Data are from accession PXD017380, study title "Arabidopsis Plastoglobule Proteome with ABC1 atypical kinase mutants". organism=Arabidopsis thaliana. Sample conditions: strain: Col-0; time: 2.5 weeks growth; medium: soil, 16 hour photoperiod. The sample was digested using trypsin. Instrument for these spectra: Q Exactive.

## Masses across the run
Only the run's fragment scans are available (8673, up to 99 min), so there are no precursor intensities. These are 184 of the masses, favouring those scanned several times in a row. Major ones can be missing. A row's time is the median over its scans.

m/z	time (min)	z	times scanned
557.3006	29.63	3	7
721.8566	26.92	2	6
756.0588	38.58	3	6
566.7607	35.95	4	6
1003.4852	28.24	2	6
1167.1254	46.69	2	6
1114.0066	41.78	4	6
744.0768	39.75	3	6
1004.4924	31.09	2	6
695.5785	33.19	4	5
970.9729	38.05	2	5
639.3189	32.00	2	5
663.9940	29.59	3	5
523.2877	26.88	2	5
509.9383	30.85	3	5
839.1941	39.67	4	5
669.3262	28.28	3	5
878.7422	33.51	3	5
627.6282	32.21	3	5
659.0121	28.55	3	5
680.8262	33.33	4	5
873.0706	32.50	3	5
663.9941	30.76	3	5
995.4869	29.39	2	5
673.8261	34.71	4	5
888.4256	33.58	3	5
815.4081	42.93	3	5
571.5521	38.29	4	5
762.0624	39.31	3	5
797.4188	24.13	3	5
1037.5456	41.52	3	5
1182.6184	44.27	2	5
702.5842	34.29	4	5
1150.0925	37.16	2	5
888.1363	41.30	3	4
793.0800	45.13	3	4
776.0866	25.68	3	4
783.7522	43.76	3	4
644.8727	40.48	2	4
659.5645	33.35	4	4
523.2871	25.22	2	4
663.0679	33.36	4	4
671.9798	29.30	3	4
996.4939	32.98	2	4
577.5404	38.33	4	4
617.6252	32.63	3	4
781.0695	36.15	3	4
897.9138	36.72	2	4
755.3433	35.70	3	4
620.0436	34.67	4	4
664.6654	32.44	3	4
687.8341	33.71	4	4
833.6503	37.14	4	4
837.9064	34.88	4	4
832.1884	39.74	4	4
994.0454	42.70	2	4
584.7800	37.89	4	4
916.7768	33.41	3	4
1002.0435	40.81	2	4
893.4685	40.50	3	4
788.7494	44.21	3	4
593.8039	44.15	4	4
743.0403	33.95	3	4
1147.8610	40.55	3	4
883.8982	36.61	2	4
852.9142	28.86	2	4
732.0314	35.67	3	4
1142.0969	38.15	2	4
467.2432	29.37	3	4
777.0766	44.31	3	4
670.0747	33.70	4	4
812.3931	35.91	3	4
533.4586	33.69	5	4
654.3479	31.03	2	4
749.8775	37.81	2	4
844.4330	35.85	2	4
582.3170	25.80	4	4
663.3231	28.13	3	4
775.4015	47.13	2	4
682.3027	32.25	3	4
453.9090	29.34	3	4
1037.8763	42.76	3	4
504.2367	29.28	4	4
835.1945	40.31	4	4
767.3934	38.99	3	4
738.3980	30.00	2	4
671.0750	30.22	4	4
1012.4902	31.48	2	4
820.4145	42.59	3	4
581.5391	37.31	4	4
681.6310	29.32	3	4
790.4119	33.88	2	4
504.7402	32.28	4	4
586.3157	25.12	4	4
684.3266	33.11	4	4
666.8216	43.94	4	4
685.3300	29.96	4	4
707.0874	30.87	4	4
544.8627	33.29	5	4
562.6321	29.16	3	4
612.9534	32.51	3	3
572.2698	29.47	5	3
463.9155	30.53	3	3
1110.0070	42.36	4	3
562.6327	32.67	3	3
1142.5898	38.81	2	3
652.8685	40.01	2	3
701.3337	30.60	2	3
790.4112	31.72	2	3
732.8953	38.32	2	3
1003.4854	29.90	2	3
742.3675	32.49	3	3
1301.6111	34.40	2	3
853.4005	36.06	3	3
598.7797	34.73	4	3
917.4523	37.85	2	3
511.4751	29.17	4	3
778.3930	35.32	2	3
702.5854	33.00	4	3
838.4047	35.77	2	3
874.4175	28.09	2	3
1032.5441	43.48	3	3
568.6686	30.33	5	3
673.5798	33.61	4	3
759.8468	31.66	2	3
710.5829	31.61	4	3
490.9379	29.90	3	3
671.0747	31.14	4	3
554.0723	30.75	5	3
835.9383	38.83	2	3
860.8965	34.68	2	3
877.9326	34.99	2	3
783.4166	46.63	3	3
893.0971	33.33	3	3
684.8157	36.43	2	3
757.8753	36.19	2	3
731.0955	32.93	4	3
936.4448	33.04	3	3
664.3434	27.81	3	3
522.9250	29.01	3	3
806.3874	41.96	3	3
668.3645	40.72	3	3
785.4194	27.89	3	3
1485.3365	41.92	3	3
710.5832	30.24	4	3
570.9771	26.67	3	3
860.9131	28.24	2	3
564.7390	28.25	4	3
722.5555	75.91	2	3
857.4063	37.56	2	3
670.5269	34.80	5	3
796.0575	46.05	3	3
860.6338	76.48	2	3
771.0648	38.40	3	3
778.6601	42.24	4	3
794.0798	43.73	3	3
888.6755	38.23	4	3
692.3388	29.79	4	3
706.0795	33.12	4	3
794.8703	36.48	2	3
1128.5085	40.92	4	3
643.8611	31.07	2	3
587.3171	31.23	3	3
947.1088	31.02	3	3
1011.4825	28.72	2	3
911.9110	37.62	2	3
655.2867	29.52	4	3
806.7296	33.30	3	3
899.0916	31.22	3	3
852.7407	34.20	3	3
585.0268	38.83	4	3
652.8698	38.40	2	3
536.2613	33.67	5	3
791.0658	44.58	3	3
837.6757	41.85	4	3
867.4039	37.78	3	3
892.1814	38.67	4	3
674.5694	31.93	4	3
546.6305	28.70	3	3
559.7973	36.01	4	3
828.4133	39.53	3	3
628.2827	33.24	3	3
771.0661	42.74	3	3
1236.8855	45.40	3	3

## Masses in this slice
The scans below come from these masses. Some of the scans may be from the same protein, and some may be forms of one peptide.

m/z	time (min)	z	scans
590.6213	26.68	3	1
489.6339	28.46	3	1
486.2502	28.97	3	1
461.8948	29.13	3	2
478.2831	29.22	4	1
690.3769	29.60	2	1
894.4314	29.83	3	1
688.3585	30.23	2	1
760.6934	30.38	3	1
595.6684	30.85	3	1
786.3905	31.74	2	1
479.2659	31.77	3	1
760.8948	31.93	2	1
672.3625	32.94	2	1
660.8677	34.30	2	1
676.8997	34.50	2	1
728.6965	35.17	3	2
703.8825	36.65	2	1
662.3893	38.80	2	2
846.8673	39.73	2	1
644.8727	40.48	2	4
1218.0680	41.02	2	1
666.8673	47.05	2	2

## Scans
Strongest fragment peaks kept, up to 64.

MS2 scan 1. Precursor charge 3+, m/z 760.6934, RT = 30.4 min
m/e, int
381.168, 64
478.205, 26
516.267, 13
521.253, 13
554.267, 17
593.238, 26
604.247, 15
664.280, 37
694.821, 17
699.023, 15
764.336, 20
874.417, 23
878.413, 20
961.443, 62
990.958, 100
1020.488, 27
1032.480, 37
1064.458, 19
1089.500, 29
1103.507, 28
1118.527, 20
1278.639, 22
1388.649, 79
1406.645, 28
Peak annotations: y18(2+) (990.96); b14-H2O (1388.65); y6(2+) (381.17); y8 (961.44); y5 (664.28); y9 (1032.48); y10 (1103.51); b14 (1406.65); y4 (593.24); y3 (478.21); y7 (874.42); b10 (1064.46); b14-H2O(2+) (694.82)
Ranked matches:
1. IGEPGQTHEDLAASLPADE[+14.0157]C[+57.0215]R, probability 75%
2. IGEPGQTHEDLAASLPADEC[+57.0215]R[+14.0157], probability 5%
These differ only in where the modification sits.
Source protein: Actin-depolymerizing factor 3 (ADF3, Q9ZSK4)

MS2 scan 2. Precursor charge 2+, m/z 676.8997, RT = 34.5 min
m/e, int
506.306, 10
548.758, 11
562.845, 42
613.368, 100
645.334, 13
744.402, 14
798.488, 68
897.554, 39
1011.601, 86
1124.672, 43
Peak annotations: y5 (613.37); y8 (1011.60); y6 (798.49); y9 (1124.67); y9(2+) (562.85); y7 (897.55); y8(2+) (506.31)
Ranked matches:
1. DIINVK[+57.0215]PLIDR, probability 75%
Source protein: Oxygen-evolving enhancer protein 3-1, chloroplastic (PSBQ1, Q9XFT3), if the peptide is right

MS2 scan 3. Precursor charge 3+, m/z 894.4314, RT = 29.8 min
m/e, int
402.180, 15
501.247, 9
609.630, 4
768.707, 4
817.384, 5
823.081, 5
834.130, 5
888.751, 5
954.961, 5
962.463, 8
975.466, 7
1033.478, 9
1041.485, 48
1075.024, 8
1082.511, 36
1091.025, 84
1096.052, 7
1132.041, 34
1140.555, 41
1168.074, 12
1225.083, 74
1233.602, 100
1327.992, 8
Peak annotations: nothing assigned
Ranked matches: no peptide assigned

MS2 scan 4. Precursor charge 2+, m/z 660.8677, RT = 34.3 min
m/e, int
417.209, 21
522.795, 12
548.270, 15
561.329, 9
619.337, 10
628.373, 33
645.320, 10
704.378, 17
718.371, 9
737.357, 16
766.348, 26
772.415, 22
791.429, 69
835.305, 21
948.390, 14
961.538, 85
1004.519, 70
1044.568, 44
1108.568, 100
Peak annotations: y10 (1108.57); y9 (961.54); y7 (791.43); y10-CH4SO (1044.57); b4 (417.21)
Ranked matches:
1. IVM[+15.9949]GLFGEVVP[+15.9949]K, probability 25%
Source protein: Peptidyl-prolyl cis-trans isomerase CYP20-3, chloroplastic (CYP20-3, P34791), if the peptide is right

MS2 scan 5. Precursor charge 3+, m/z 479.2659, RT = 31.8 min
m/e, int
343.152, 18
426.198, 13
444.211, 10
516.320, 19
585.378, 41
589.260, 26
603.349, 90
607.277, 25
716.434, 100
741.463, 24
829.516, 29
Peak annotations: y6 (716.43); y5 (603.35); y7 (829.52); b5-H2O (589.26); b5 (607.28); y4 (516.32); DLNT internal (444.21)
Ranked matches:
1. YDLNTIISSK[+57.0215]PK, probability 35%
Source protein: Oxygen-evolving enhancer protein 3-1, chloroplastic (PSBQ1, Q9XFT3), if the peptide is right

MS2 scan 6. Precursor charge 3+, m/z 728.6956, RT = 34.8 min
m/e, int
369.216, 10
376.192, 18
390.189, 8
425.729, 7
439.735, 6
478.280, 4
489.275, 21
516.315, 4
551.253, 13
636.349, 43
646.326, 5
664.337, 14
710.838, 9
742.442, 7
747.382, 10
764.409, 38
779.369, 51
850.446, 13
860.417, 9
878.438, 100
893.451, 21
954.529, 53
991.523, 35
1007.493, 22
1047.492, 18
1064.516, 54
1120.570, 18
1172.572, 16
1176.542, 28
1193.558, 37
Peak annotations: y7 (764.41); y18(2+) (1007.49); y8 (893.45); b11-H2O (1120.57); y7-NH3 (747.38); b13(2+) (710.84); b12(2+) (646.33)
Ranked matches:
1. IGNNEPSELAIH[+15.9949]ENAYGLAR, probability 25%
2. IGNNEP[+15.9949]SELAIHENAYGLAR, probability 10%
These differ only in where the modification sits.
Source protein: a variant or close relative of Fructose-bisphosphate aldolase 8, cytosolic (FBA8, Q9LF98), if the peptide is right

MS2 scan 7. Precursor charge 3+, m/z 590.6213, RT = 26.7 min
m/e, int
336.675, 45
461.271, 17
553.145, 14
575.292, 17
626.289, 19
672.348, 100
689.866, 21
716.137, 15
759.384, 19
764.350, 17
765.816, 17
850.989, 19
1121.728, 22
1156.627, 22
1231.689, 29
Peak annotations: y6 (672.35); y6(2+) (336.68); y7 (759.38); y5 (575.29)
Ranked matches:
1. FYKINTDESPNTANR, probability 60%
Source protein: Thioredoxin M4, chloroplastic (At3g15360, Q9SEU6), if the peptide is right

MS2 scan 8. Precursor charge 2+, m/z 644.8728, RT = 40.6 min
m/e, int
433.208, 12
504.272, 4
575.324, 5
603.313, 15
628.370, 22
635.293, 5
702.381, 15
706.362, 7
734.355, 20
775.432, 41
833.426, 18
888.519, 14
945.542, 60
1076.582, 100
Peak annotations: y10 (1076.58); y9 (945.54); y7 (775.43); y6 (628.37); y8 (888.52); FGEV internal (433.21)
Ranked matches:
1. IVMGLFGEVVPK, probability 90%
Source protein: Peptidyl-prolyl cis-trans isomerase CYP20-3, chloroplastic (CYP20-3, P34791)

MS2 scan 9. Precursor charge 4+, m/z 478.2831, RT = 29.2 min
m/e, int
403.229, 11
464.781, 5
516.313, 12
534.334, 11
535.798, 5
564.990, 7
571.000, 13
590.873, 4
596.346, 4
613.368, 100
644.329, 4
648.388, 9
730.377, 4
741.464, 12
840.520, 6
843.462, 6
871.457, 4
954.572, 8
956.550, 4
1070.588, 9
Peak annotations: y5 (613.37); y15(3+) (571.00); y4 (516.31); y6 (741.46); y9(2+) (534.33); y3 (403.23); y11(2+) (648.39); b10 (1070.59); y8 (954.57); b8 (843.46); y7 (840.52); b10(2+) (535.80); y5-NH3 (596.35); y10(2+) (590.87); b9 (956.55); b7 (730.38)
Ranked matches:
1. AKESAKDIINVKPLIDR, probability 99%
Source protein: Oxygen-evolving enhancer protein 3-1, chloroplastic (PSBQ1, Q9XFT3)

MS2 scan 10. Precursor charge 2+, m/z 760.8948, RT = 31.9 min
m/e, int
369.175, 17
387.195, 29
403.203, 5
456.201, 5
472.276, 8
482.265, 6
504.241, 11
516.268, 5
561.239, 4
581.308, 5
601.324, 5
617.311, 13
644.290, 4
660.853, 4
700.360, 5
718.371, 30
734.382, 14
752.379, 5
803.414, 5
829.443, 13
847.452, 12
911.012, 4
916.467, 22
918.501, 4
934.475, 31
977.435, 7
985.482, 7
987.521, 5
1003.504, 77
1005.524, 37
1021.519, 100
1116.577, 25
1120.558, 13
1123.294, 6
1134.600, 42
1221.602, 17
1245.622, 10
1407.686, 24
Peak annotations: y9 (1021.52); y9-H2O (1003.50); y10 (1134.60); y8 (934.48); b4 (387.20); y10-H2O (1116.58); y13 (1407.69); y8-H2O (916.47); b4-H2O (369.18); y6 (734.38); y7-H2O (829.44); y7 (847.45); y11-H2O (1245.62); b5-H2O (482.27); parent-NH3(2+) (752.38)
Ranked matches:
1. IGSEISSLTLEESR, probability 90%
Source protein: Large ribosomal subunit protein bL12cy (RPL12B, P36211)

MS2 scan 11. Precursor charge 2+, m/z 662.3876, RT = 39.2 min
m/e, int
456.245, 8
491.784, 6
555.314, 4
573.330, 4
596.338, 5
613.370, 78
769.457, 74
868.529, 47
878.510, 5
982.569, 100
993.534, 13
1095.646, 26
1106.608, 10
Peak annotations: y8 (982.57); y5 (613.37); y6 (769.46); y7 (868.53); y9 (1095.65); b4 (456.25); y8(2+) (491.78); y5-NH3 (596.34); b5 (555.31)
Ranked matches:
1. DIINVK[+27.9949]PLIDR, probability 90%
Source protein: Oxygen-evolving enhancer protein 3-1, chloroplastic (PSBQ1, Q9XFT3)

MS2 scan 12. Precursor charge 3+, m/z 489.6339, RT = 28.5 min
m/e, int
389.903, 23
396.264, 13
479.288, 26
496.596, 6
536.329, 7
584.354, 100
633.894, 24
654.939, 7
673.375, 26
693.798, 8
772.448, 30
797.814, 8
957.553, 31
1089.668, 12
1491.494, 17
Peak annotations: y9(2+) (584.35); y7 (957.55); y6 (772.45); b8(2+) (479.29); y5 (673.38); y10(2+) (633.89); y9(3+) (389.90)
Ranked matches:
1. VTVPLK[+57.0215]VYHVVR, probability 90%
Source protein: Ferredoxin-thioredoxin reductase subunit A2, chloroplastic (FTRA2, Q8LBP6)

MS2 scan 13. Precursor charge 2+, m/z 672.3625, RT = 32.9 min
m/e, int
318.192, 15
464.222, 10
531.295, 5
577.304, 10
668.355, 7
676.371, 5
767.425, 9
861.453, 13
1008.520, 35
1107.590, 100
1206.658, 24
Peak annotations: y10 (1107.59); y9 (1008.52); y11 (1206.66); b3-H2O (318.19); y8 (861.45); y4 (464.22); y5 (577.30); b7 (767.43); b6 (668.36); y6 (676.37)
Ranked matches:
1. HVVFGQVIEGMK, probability 99%
Source protein: Peptidyl-prolyl cis-trans isomerase CYP20-3, chloroplastic (CYP20-3, P34791)

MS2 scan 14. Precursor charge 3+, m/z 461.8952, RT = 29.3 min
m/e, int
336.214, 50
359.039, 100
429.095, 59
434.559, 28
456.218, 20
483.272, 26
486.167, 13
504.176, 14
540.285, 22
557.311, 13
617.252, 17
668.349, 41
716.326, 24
Peak annotations: b6 (668.35); b4 (483.27); y6 (716.33); b5 (540.29); parent-NH3(3+) (456.22); y5 (617.25); y4 (504.18); y4-H2O (486.17)
Ranked matches:
1. HVVFGQVIEGM[+15.9949]K, carrying an aluminium ion in place of three protons (+23.958 Da) at an undetermined site, probability 40%
Source protein: Peptidyl-prolyl cis-trans isomerase CYP20-3, chloroplastic (CYP20-3, P34791), if the peptide is right

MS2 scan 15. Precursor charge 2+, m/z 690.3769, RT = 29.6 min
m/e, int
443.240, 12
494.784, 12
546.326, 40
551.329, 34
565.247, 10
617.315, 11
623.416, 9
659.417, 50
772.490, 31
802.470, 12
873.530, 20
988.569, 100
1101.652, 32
Peak annotations: y9 (988.57); y6 (659.42); y5 (546.33); y10(2+) (551.33); y10 (1101.65); y7 (772.49); y8 (873.53); y9(2+) (494.78); b11(2+) (617.32)
Ranked matches:
1. YDLN[+0.9840]TIISSKPK, probability 99%
Source protein: Oxygen-evolving enhancer protein 3-1, chloroplastic (PSBQ1, Q9XFT3)

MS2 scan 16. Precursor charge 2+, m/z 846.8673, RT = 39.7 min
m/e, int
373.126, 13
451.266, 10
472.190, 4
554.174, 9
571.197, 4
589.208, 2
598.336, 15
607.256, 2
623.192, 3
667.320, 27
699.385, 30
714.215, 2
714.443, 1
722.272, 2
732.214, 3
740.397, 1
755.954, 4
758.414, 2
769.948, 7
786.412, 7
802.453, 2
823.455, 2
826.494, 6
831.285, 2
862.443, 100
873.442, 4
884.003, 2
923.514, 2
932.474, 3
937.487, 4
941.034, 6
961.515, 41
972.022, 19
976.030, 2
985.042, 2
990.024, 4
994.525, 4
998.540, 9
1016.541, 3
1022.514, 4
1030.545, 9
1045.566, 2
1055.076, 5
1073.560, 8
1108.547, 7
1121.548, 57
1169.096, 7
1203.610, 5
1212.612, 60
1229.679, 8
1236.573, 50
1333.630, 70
Peak annotations: y6 (862.44); y10 (1333.63); y8 (1121.55); y9 (1236.57); y7 (961.52); y5 (699.39); y10(2+) (667.32); y4 (598.34); y3 (451.27); b5-H2O (554.17); PDC[+57.0215]V internal (472.19); b6 (732.21); b7 (831.29)
Ranked matches:
1. EDDPDC[+57.0215]VYTFYLR, probability 99%
Source protein: PLAT domain-containing protein 1 (PLAT1, O65660)

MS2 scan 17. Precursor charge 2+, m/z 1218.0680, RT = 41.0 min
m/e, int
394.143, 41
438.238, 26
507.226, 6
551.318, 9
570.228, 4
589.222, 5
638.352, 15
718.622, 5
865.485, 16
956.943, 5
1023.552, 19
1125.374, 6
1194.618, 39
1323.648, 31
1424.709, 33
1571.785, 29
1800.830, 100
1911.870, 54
Peak annotations: y19 (1800.83); y20-NH3 (1911.87); b3 (394.14); y13 (1194.62); y15 (1424.71); y14 (1323.65); y16 (1571.79); y4 (438.24); y11 (1023.55); y9 (865.49); y6 (638.35); y5 (551.32); b4 (507.23)
Ranked matches:
1. DFMIQGGDFTEGNGTGGISIYGAK, probability 99%
Source protein: Peptidyl-prolyl cis-trans isomerase CYP20-3, chloroplastic (CYP20-3, P34791)

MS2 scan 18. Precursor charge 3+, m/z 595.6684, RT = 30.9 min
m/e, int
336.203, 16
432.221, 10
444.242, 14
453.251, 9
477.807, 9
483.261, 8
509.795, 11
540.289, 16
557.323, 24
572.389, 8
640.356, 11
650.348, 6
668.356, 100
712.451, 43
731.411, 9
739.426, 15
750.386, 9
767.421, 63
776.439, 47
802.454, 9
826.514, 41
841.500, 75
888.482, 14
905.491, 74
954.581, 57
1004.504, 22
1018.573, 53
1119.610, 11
Compared with scan 13, the neutral mass is about 441.27 Da heavier. Recurring here: that scan's b6 and b7. Moved by the same mass: scan 13's y4 to 905.49 (y7 here), y5 to 1018.57 (y8 here).
Peak annotations: b6 (668.36); y7 (905.49); b7 (767.42); y8-CH4SO (954.58); y8 (1018.57); y6 (776.44); y6-CH4SO (712.45); b5 (540.29); b3 (336.20); a7 (739.43); y7-H2O(2+) (444.24); y8(2+) (509.80); a6 (640.36); y7(2+) (453.25); b7-NH3 (750.39); y4 (572.39); b6-H2O (650.35)
Ranked matches:
1. HVVFGQVIEGM[+15.9949]K[+57.0215]LVR, probability 70%
Source protein: Peptidyl-prolyl cis-trans isomerase CYP20-3, chloroplastic (CYP20-3, P34791), if the peptide is right

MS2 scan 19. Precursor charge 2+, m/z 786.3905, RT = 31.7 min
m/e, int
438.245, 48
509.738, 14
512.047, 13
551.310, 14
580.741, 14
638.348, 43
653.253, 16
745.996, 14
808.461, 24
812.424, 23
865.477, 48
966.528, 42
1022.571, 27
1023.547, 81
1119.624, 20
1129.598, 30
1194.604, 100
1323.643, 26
Relative to scan 17, this peptide measures about 863.35 Da lighter. Shared peaks include scan 17's y5, y6, y9, y11, y13 and y14.
Peak annotations: y13 (1194.60); y11 (1023.55); y9 (865.48); y6 (638.35); y10 (966.53); y14 (1323.64); y8 (808.46); y5 (551.31)
Ranked matches:
1. FTEGNGTGGISIYGAK, probability 99%
Source protein: Peptidyl-prolyl cis-trans isomerase CYP20-3, chloroplastic (CYP20-3, P34791)

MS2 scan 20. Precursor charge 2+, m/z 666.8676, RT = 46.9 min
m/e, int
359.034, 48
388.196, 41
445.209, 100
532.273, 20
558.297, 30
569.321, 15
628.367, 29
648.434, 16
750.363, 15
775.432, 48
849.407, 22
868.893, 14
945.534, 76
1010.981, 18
Peak annotations: b4 (445.21); y9 (945.53); y7 (775.43); b3 (388.20); b5 (558.30); y6 (628.37)
Ranked matches:
1. [+27.9949]-IVM[+15.9949]GLFGEVVPK, probability 40%
Source protein: Peptidyl-prolyl cis-trans isomerase CYP20-3, chloroplastic (CYP20-3, P34791), if the peptide is right

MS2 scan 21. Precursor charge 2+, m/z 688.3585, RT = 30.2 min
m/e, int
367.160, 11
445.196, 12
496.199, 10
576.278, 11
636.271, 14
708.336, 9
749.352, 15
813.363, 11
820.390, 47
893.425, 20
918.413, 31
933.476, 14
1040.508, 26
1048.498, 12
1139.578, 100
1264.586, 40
Peak annotations: y10 (1139.58); y9 (1040.51); y8 (893.43); y3 (367.16); y4 (496.20)
Ranked matches:
1. HVVFGQVIEGM[+31.9898]K, probability 40%
Source protein: Peptidyl-prolyl cis-trans isomerase CYP20-3, chloroplastic (CYP20-3, P34791), if the peptide is right

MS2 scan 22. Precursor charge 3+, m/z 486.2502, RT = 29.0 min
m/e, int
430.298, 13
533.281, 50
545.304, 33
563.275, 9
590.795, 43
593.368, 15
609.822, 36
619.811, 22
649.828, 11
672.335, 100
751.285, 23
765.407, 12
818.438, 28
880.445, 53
Peak annotations: y11(2+) (672.34); y8 (880.45); y9(2+) (533.28); y10(2+) (590.80); y5 (593.37); y4 (430.30); y7 (765.41)
Ranked matches:
1. IYDK[+57.0215]DGDYIGIK, probability 75%
Source protein: PLAT domain-containing protein 1 (PLAT1, O65660), if the peptide is right

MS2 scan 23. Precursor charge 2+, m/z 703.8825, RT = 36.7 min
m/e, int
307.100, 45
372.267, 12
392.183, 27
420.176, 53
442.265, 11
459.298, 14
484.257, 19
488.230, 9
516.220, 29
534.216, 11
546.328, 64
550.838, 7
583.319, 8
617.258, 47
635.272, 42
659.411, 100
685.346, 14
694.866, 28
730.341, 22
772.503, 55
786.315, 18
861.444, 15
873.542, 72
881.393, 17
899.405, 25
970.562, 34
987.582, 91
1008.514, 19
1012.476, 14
Against scan 15, the neutral mass is about 27.01 Da heavier. Recurring here: that scan's y5, y6, y7 and y8.
Peak annotations: y6 (659.41); y9 (987.58); y8 (873.54); y5 (546.33); y7 (772.50); b3 (420.18); b5-H2O (617.26); b5 (635.27); y9-NH3 (970.56); parent-H2O(2+) (694.87); a3 (392.18); b6-H2O (730.34); b7 (861.44); y4 (459.30); y3 (372.27); b4 (534.22); y4-NH3 (442.27); y10(2+) (550.84)
Ranked matches:
1. [+27.9949]-YDLNTIISSKPK, probability 90%
Source protein: Oxygen-evolving enhancer protein 3-1, chloroplastic (PSBQ1, Q9XFT3)

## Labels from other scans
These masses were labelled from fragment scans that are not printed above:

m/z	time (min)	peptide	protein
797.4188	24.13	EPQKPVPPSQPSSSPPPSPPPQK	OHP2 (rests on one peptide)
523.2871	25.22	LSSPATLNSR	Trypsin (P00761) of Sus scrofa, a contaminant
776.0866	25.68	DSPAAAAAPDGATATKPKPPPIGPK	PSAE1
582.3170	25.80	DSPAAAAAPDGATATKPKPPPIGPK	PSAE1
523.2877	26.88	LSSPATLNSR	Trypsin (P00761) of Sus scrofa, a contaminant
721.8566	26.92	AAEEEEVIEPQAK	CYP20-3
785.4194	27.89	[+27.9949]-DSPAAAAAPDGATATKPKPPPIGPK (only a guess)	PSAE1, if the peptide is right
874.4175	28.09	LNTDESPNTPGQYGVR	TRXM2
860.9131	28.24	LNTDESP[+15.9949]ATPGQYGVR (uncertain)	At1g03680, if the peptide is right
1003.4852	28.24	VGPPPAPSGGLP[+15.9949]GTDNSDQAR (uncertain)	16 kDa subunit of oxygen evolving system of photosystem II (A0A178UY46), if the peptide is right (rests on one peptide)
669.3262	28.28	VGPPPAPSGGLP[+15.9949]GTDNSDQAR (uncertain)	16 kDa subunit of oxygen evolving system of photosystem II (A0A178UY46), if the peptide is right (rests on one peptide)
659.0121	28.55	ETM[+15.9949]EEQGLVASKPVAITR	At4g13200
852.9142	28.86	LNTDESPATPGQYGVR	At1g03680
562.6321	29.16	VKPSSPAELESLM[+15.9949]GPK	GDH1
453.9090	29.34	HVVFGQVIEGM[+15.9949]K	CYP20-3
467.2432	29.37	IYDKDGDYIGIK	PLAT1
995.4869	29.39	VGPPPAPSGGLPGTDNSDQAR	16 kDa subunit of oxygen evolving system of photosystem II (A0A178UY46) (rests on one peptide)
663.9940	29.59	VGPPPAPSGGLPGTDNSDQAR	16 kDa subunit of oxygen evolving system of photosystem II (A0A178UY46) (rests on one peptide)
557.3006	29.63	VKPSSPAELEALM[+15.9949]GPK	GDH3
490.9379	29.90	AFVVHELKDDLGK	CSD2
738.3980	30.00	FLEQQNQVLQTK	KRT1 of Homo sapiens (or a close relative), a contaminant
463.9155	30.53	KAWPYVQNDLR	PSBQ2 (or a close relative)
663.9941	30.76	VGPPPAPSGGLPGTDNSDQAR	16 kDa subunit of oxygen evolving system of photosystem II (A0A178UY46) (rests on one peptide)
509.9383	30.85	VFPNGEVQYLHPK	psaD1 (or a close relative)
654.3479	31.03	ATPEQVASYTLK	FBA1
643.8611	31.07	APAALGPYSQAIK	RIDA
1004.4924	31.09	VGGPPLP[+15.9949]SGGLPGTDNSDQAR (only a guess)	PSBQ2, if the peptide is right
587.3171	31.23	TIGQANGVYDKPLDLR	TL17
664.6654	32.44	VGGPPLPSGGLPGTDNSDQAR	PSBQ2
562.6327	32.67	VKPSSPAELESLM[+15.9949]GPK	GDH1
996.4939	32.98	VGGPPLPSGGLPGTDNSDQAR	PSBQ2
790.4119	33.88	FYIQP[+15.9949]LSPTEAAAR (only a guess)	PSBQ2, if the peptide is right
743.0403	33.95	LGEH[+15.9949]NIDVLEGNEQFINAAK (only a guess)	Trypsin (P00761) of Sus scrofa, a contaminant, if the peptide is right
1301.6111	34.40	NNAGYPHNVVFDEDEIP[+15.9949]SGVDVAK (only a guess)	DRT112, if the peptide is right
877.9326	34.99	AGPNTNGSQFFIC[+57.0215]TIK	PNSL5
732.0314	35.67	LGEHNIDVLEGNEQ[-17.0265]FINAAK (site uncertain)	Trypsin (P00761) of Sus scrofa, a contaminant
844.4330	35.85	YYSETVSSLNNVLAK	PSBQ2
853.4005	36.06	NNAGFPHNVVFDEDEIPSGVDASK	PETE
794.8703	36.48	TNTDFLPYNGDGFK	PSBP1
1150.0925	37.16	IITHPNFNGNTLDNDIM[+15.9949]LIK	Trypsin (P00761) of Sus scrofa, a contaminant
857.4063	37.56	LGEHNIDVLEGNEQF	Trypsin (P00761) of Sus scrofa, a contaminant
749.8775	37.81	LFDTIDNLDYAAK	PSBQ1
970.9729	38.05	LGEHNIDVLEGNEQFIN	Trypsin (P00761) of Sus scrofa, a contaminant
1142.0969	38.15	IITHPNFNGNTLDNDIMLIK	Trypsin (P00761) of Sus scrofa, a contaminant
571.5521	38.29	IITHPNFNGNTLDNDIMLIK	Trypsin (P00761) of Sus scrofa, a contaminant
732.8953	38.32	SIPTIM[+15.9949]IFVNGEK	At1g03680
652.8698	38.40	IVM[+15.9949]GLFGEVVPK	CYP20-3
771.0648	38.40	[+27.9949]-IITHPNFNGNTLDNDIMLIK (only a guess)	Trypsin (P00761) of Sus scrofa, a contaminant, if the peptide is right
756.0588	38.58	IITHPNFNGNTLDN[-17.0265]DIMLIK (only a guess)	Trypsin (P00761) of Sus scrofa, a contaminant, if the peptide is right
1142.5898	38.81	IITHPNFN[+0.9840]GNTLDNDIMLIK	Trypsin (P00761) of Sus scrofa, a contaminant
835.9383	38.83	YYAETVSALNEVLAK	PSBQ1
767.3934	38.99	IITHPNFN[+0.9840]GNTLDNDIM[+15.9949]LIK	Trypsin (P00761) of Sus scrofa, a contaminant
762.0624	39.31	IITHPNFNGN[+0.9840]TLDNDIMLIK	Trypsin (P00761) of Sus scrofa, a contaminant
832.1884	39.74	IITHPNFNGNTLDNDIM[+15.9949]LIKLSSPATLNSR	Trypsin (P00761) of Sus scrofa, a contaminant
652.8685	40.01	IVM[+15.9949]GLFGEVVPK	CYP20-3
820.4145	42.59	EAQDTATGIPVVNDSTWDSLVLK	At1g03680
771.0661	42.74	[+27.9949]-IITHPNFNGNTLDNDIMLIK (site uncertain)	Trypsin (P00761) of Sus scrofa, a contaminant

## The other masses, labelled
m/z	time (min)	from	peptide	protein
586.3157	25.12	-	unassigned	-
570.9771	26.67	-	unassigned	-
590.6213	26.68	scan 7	FYKINTDESPNTANR (uncertain)	At3g15360, if the peptide is right
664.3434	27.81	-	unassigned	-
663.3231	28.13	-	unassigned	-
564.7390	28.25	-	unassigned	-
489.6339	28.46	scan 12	VTVPLK[+57.0215]VYHVVR	FTRA2
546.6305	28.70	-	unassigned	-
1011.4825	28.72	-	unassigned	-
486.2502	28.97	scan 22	IYDK[+57.0215]DGDYIGIK (uncertain)	PLAT1, if the peptide is right
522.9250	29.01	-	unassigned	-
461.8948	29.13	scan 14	HVVFGQVIEGM[+15.9949]K and an aluminium ion in place of three protons (+23.958 Da), position not fixed by the fragments (only a guess)	CYP20-3, if the peptide is right
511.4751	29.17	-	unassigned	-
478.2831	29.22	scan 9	AKESAKDIINVKPLIDR	PSBQ1
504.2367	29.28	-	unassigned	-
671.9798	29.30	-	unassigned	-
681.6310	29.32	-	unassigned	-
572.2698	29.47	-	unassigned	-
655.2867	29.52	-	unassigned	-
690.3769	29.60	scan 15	YDLN[+0.9840]TIISSKPK	PSBQ1
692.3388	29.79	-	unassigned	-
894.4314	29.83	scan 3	unassigned	-
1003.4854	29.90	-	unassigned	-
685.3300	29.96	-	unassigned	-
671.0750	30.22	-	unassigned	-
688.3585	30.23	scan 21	HVVFGQVIEGM[+31.9898]K (only a guess)	CYP20-3, if the peptide is right
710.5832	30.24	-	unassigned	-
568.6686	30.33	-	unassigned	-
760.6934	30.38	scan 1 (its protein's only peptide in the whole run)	IGEPGQTHEDLAASLPADE[+14.0157]C[+57.0215]R (site uncertain)	ADF3 (rests on one peptide)
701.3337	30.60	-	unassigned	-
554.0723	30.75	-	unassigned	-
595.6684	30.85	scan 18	HVVFGQVIEGM[+15.9949]K[+57.0215]LVR (uncertain)	CYP20-3, if the peptide is right
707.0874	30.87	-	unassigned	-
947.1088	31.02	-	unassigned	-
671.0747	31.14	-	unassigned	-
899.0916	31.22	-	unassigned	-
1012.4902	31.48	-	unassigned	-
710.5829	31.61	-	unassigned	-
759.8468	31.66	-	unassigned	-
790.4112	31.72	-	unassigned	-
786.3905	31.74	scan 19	FTEGNGTGGISIYGAK	CYP20-3
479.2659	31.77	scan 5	YDLNTIISSK[+57.0215]PK (only a guess)	PSBQ1, if the peptide is right
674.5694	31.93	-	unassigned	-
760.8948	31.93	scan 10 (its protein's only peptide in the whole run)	IGSEISSLTLEESR	RPL12B (rests on one peptide)
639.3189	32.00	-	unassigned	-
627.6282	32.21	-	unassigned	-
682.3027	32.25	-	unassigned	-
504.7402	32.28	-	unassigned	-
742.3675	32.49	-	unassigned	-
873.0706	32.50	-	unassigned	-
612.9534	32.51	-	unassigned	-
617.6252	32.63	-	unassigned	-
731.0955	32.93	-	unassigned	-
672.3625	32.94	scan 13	HVVFGQVIEGMK	CYP20-3
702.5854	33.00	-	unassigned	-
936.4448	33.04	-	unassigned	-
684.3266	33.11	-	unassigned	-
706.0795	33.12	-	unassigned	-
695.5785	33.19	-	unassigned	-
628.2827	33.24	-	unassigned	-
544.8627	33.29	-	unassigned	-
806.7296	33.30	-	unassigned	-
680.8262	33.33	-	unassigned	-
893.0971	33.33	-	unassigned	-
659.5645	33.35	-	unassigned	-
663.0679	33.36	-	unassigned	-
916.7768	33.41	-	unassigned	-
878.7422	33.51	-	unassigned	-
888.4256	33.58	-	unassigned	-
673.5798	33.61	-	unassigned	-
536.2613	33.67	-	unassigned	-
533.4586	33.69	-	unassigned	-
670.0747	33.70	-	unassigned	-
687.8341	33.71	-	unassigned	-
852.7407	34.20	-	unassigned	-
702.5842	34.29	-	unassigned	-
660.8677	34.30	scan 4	IVM[+15.9949]GLFGEVVP[+15.9949]K (only a guess)	CYP20-3, if the peptide is right
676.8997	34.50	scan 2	DIINVK[+57.0215]PLIDR (uncertain)	PSBQ1, if the peptide is right
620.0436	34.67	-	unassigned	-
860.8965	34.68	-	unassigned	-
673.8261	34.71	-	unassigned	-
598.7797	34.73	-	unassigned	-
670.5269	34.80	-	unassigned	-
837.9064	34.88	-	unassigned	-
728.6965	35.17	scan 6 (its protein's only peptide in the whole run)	IGNNEPSELAIH[+15.9949]ENAYGLAR (only a guess)	a variant or close relative of FBA8, if the peptide is right (rests on one peptide)
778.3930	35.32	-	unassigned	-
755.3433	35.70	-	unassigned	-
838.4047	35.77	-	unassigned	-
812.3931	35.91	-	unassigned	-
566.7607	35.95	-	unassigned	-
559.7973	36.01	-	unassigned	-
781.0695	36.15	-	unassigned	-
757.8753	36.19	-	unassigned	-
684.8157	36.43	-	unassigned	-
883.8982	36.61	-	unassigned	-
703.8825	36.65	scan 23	[+27.9949]-YDLNTIISSKPK	PSBQ1
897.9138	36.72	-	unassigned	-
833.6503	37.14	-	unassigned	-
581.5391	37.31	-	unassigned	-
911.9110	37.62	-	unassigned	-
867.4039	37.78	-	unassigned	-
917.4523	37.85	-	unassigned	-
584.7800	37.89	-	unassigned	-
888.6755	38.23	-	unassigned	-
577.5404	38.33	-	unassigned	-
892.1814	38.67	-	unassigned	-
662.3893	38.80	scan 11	DIINVK[+27.9949]PLIDR	PSBQ1
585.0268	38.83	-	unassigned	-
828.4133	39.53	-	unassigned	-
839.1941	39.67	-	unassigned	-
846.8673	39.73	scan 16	EDDPDC[+57.0215]VYTFYLR	PLAT1
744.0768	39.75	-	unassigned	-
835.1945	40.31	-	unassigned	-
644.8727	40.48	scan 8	IVMGLFGEVVPK	CYP20-3
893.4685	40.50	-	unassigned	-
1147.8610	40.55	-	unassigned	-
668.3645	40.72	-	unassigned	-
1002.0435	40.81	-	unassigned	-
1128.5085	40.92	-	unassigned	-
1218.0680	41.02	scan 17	DFMIQGGDFTEGNGTGGISIYGAK	CYP20-3
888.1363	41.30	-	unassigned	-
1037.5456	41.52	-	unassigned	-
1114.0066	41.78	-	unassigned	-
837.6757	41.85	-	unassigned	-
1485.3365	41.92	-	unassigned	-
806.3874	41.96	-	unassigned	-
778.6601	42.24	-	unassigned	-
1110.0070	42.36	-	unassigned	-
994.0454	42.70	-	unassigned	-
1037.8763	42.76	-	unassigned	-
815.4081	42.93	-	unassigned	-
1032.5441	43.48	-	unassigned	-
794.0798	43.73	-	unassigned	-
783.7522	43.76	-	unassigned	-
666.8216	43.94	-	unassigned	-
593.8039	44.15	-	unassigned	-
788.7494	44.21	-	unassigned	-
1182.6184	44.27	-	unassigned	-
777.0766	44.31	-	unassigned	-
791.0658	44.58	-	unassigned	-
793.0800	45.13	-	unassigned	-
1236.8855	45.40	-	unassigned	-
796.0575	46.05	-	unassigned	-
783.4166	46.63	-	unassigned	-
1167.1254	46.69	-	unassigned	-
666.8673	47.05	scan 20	[+27.9949]-IVM[+15.9949]GLFGEVVPK (only a guess)	CYP20-3, if the peptide is right
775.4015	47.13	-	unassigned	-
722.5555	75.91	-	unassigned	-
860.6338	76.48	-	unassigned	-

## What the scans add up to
- Scans 8, 13, 17 and 19: 4 peptides of Peptidyl-prolyl cis-trans isomerase CYP20-3, chloroplastic (CYP20-3, P34791). These scans cover residues 111-122, 150-173 and 217-228 of its 260 residues. Scans 4, 14, 18, 20 and 21 may belong here too.
- Scans 9, 11, 15 and 23: 3 peptides of Oxygen-evolving enhancer protein 3-1, chloroplastic (PSBQ1, Q9XFT3). These scans cover residues 127-143 and 162-173 of its 224 residues. Scans 2 and 5 may belong here too.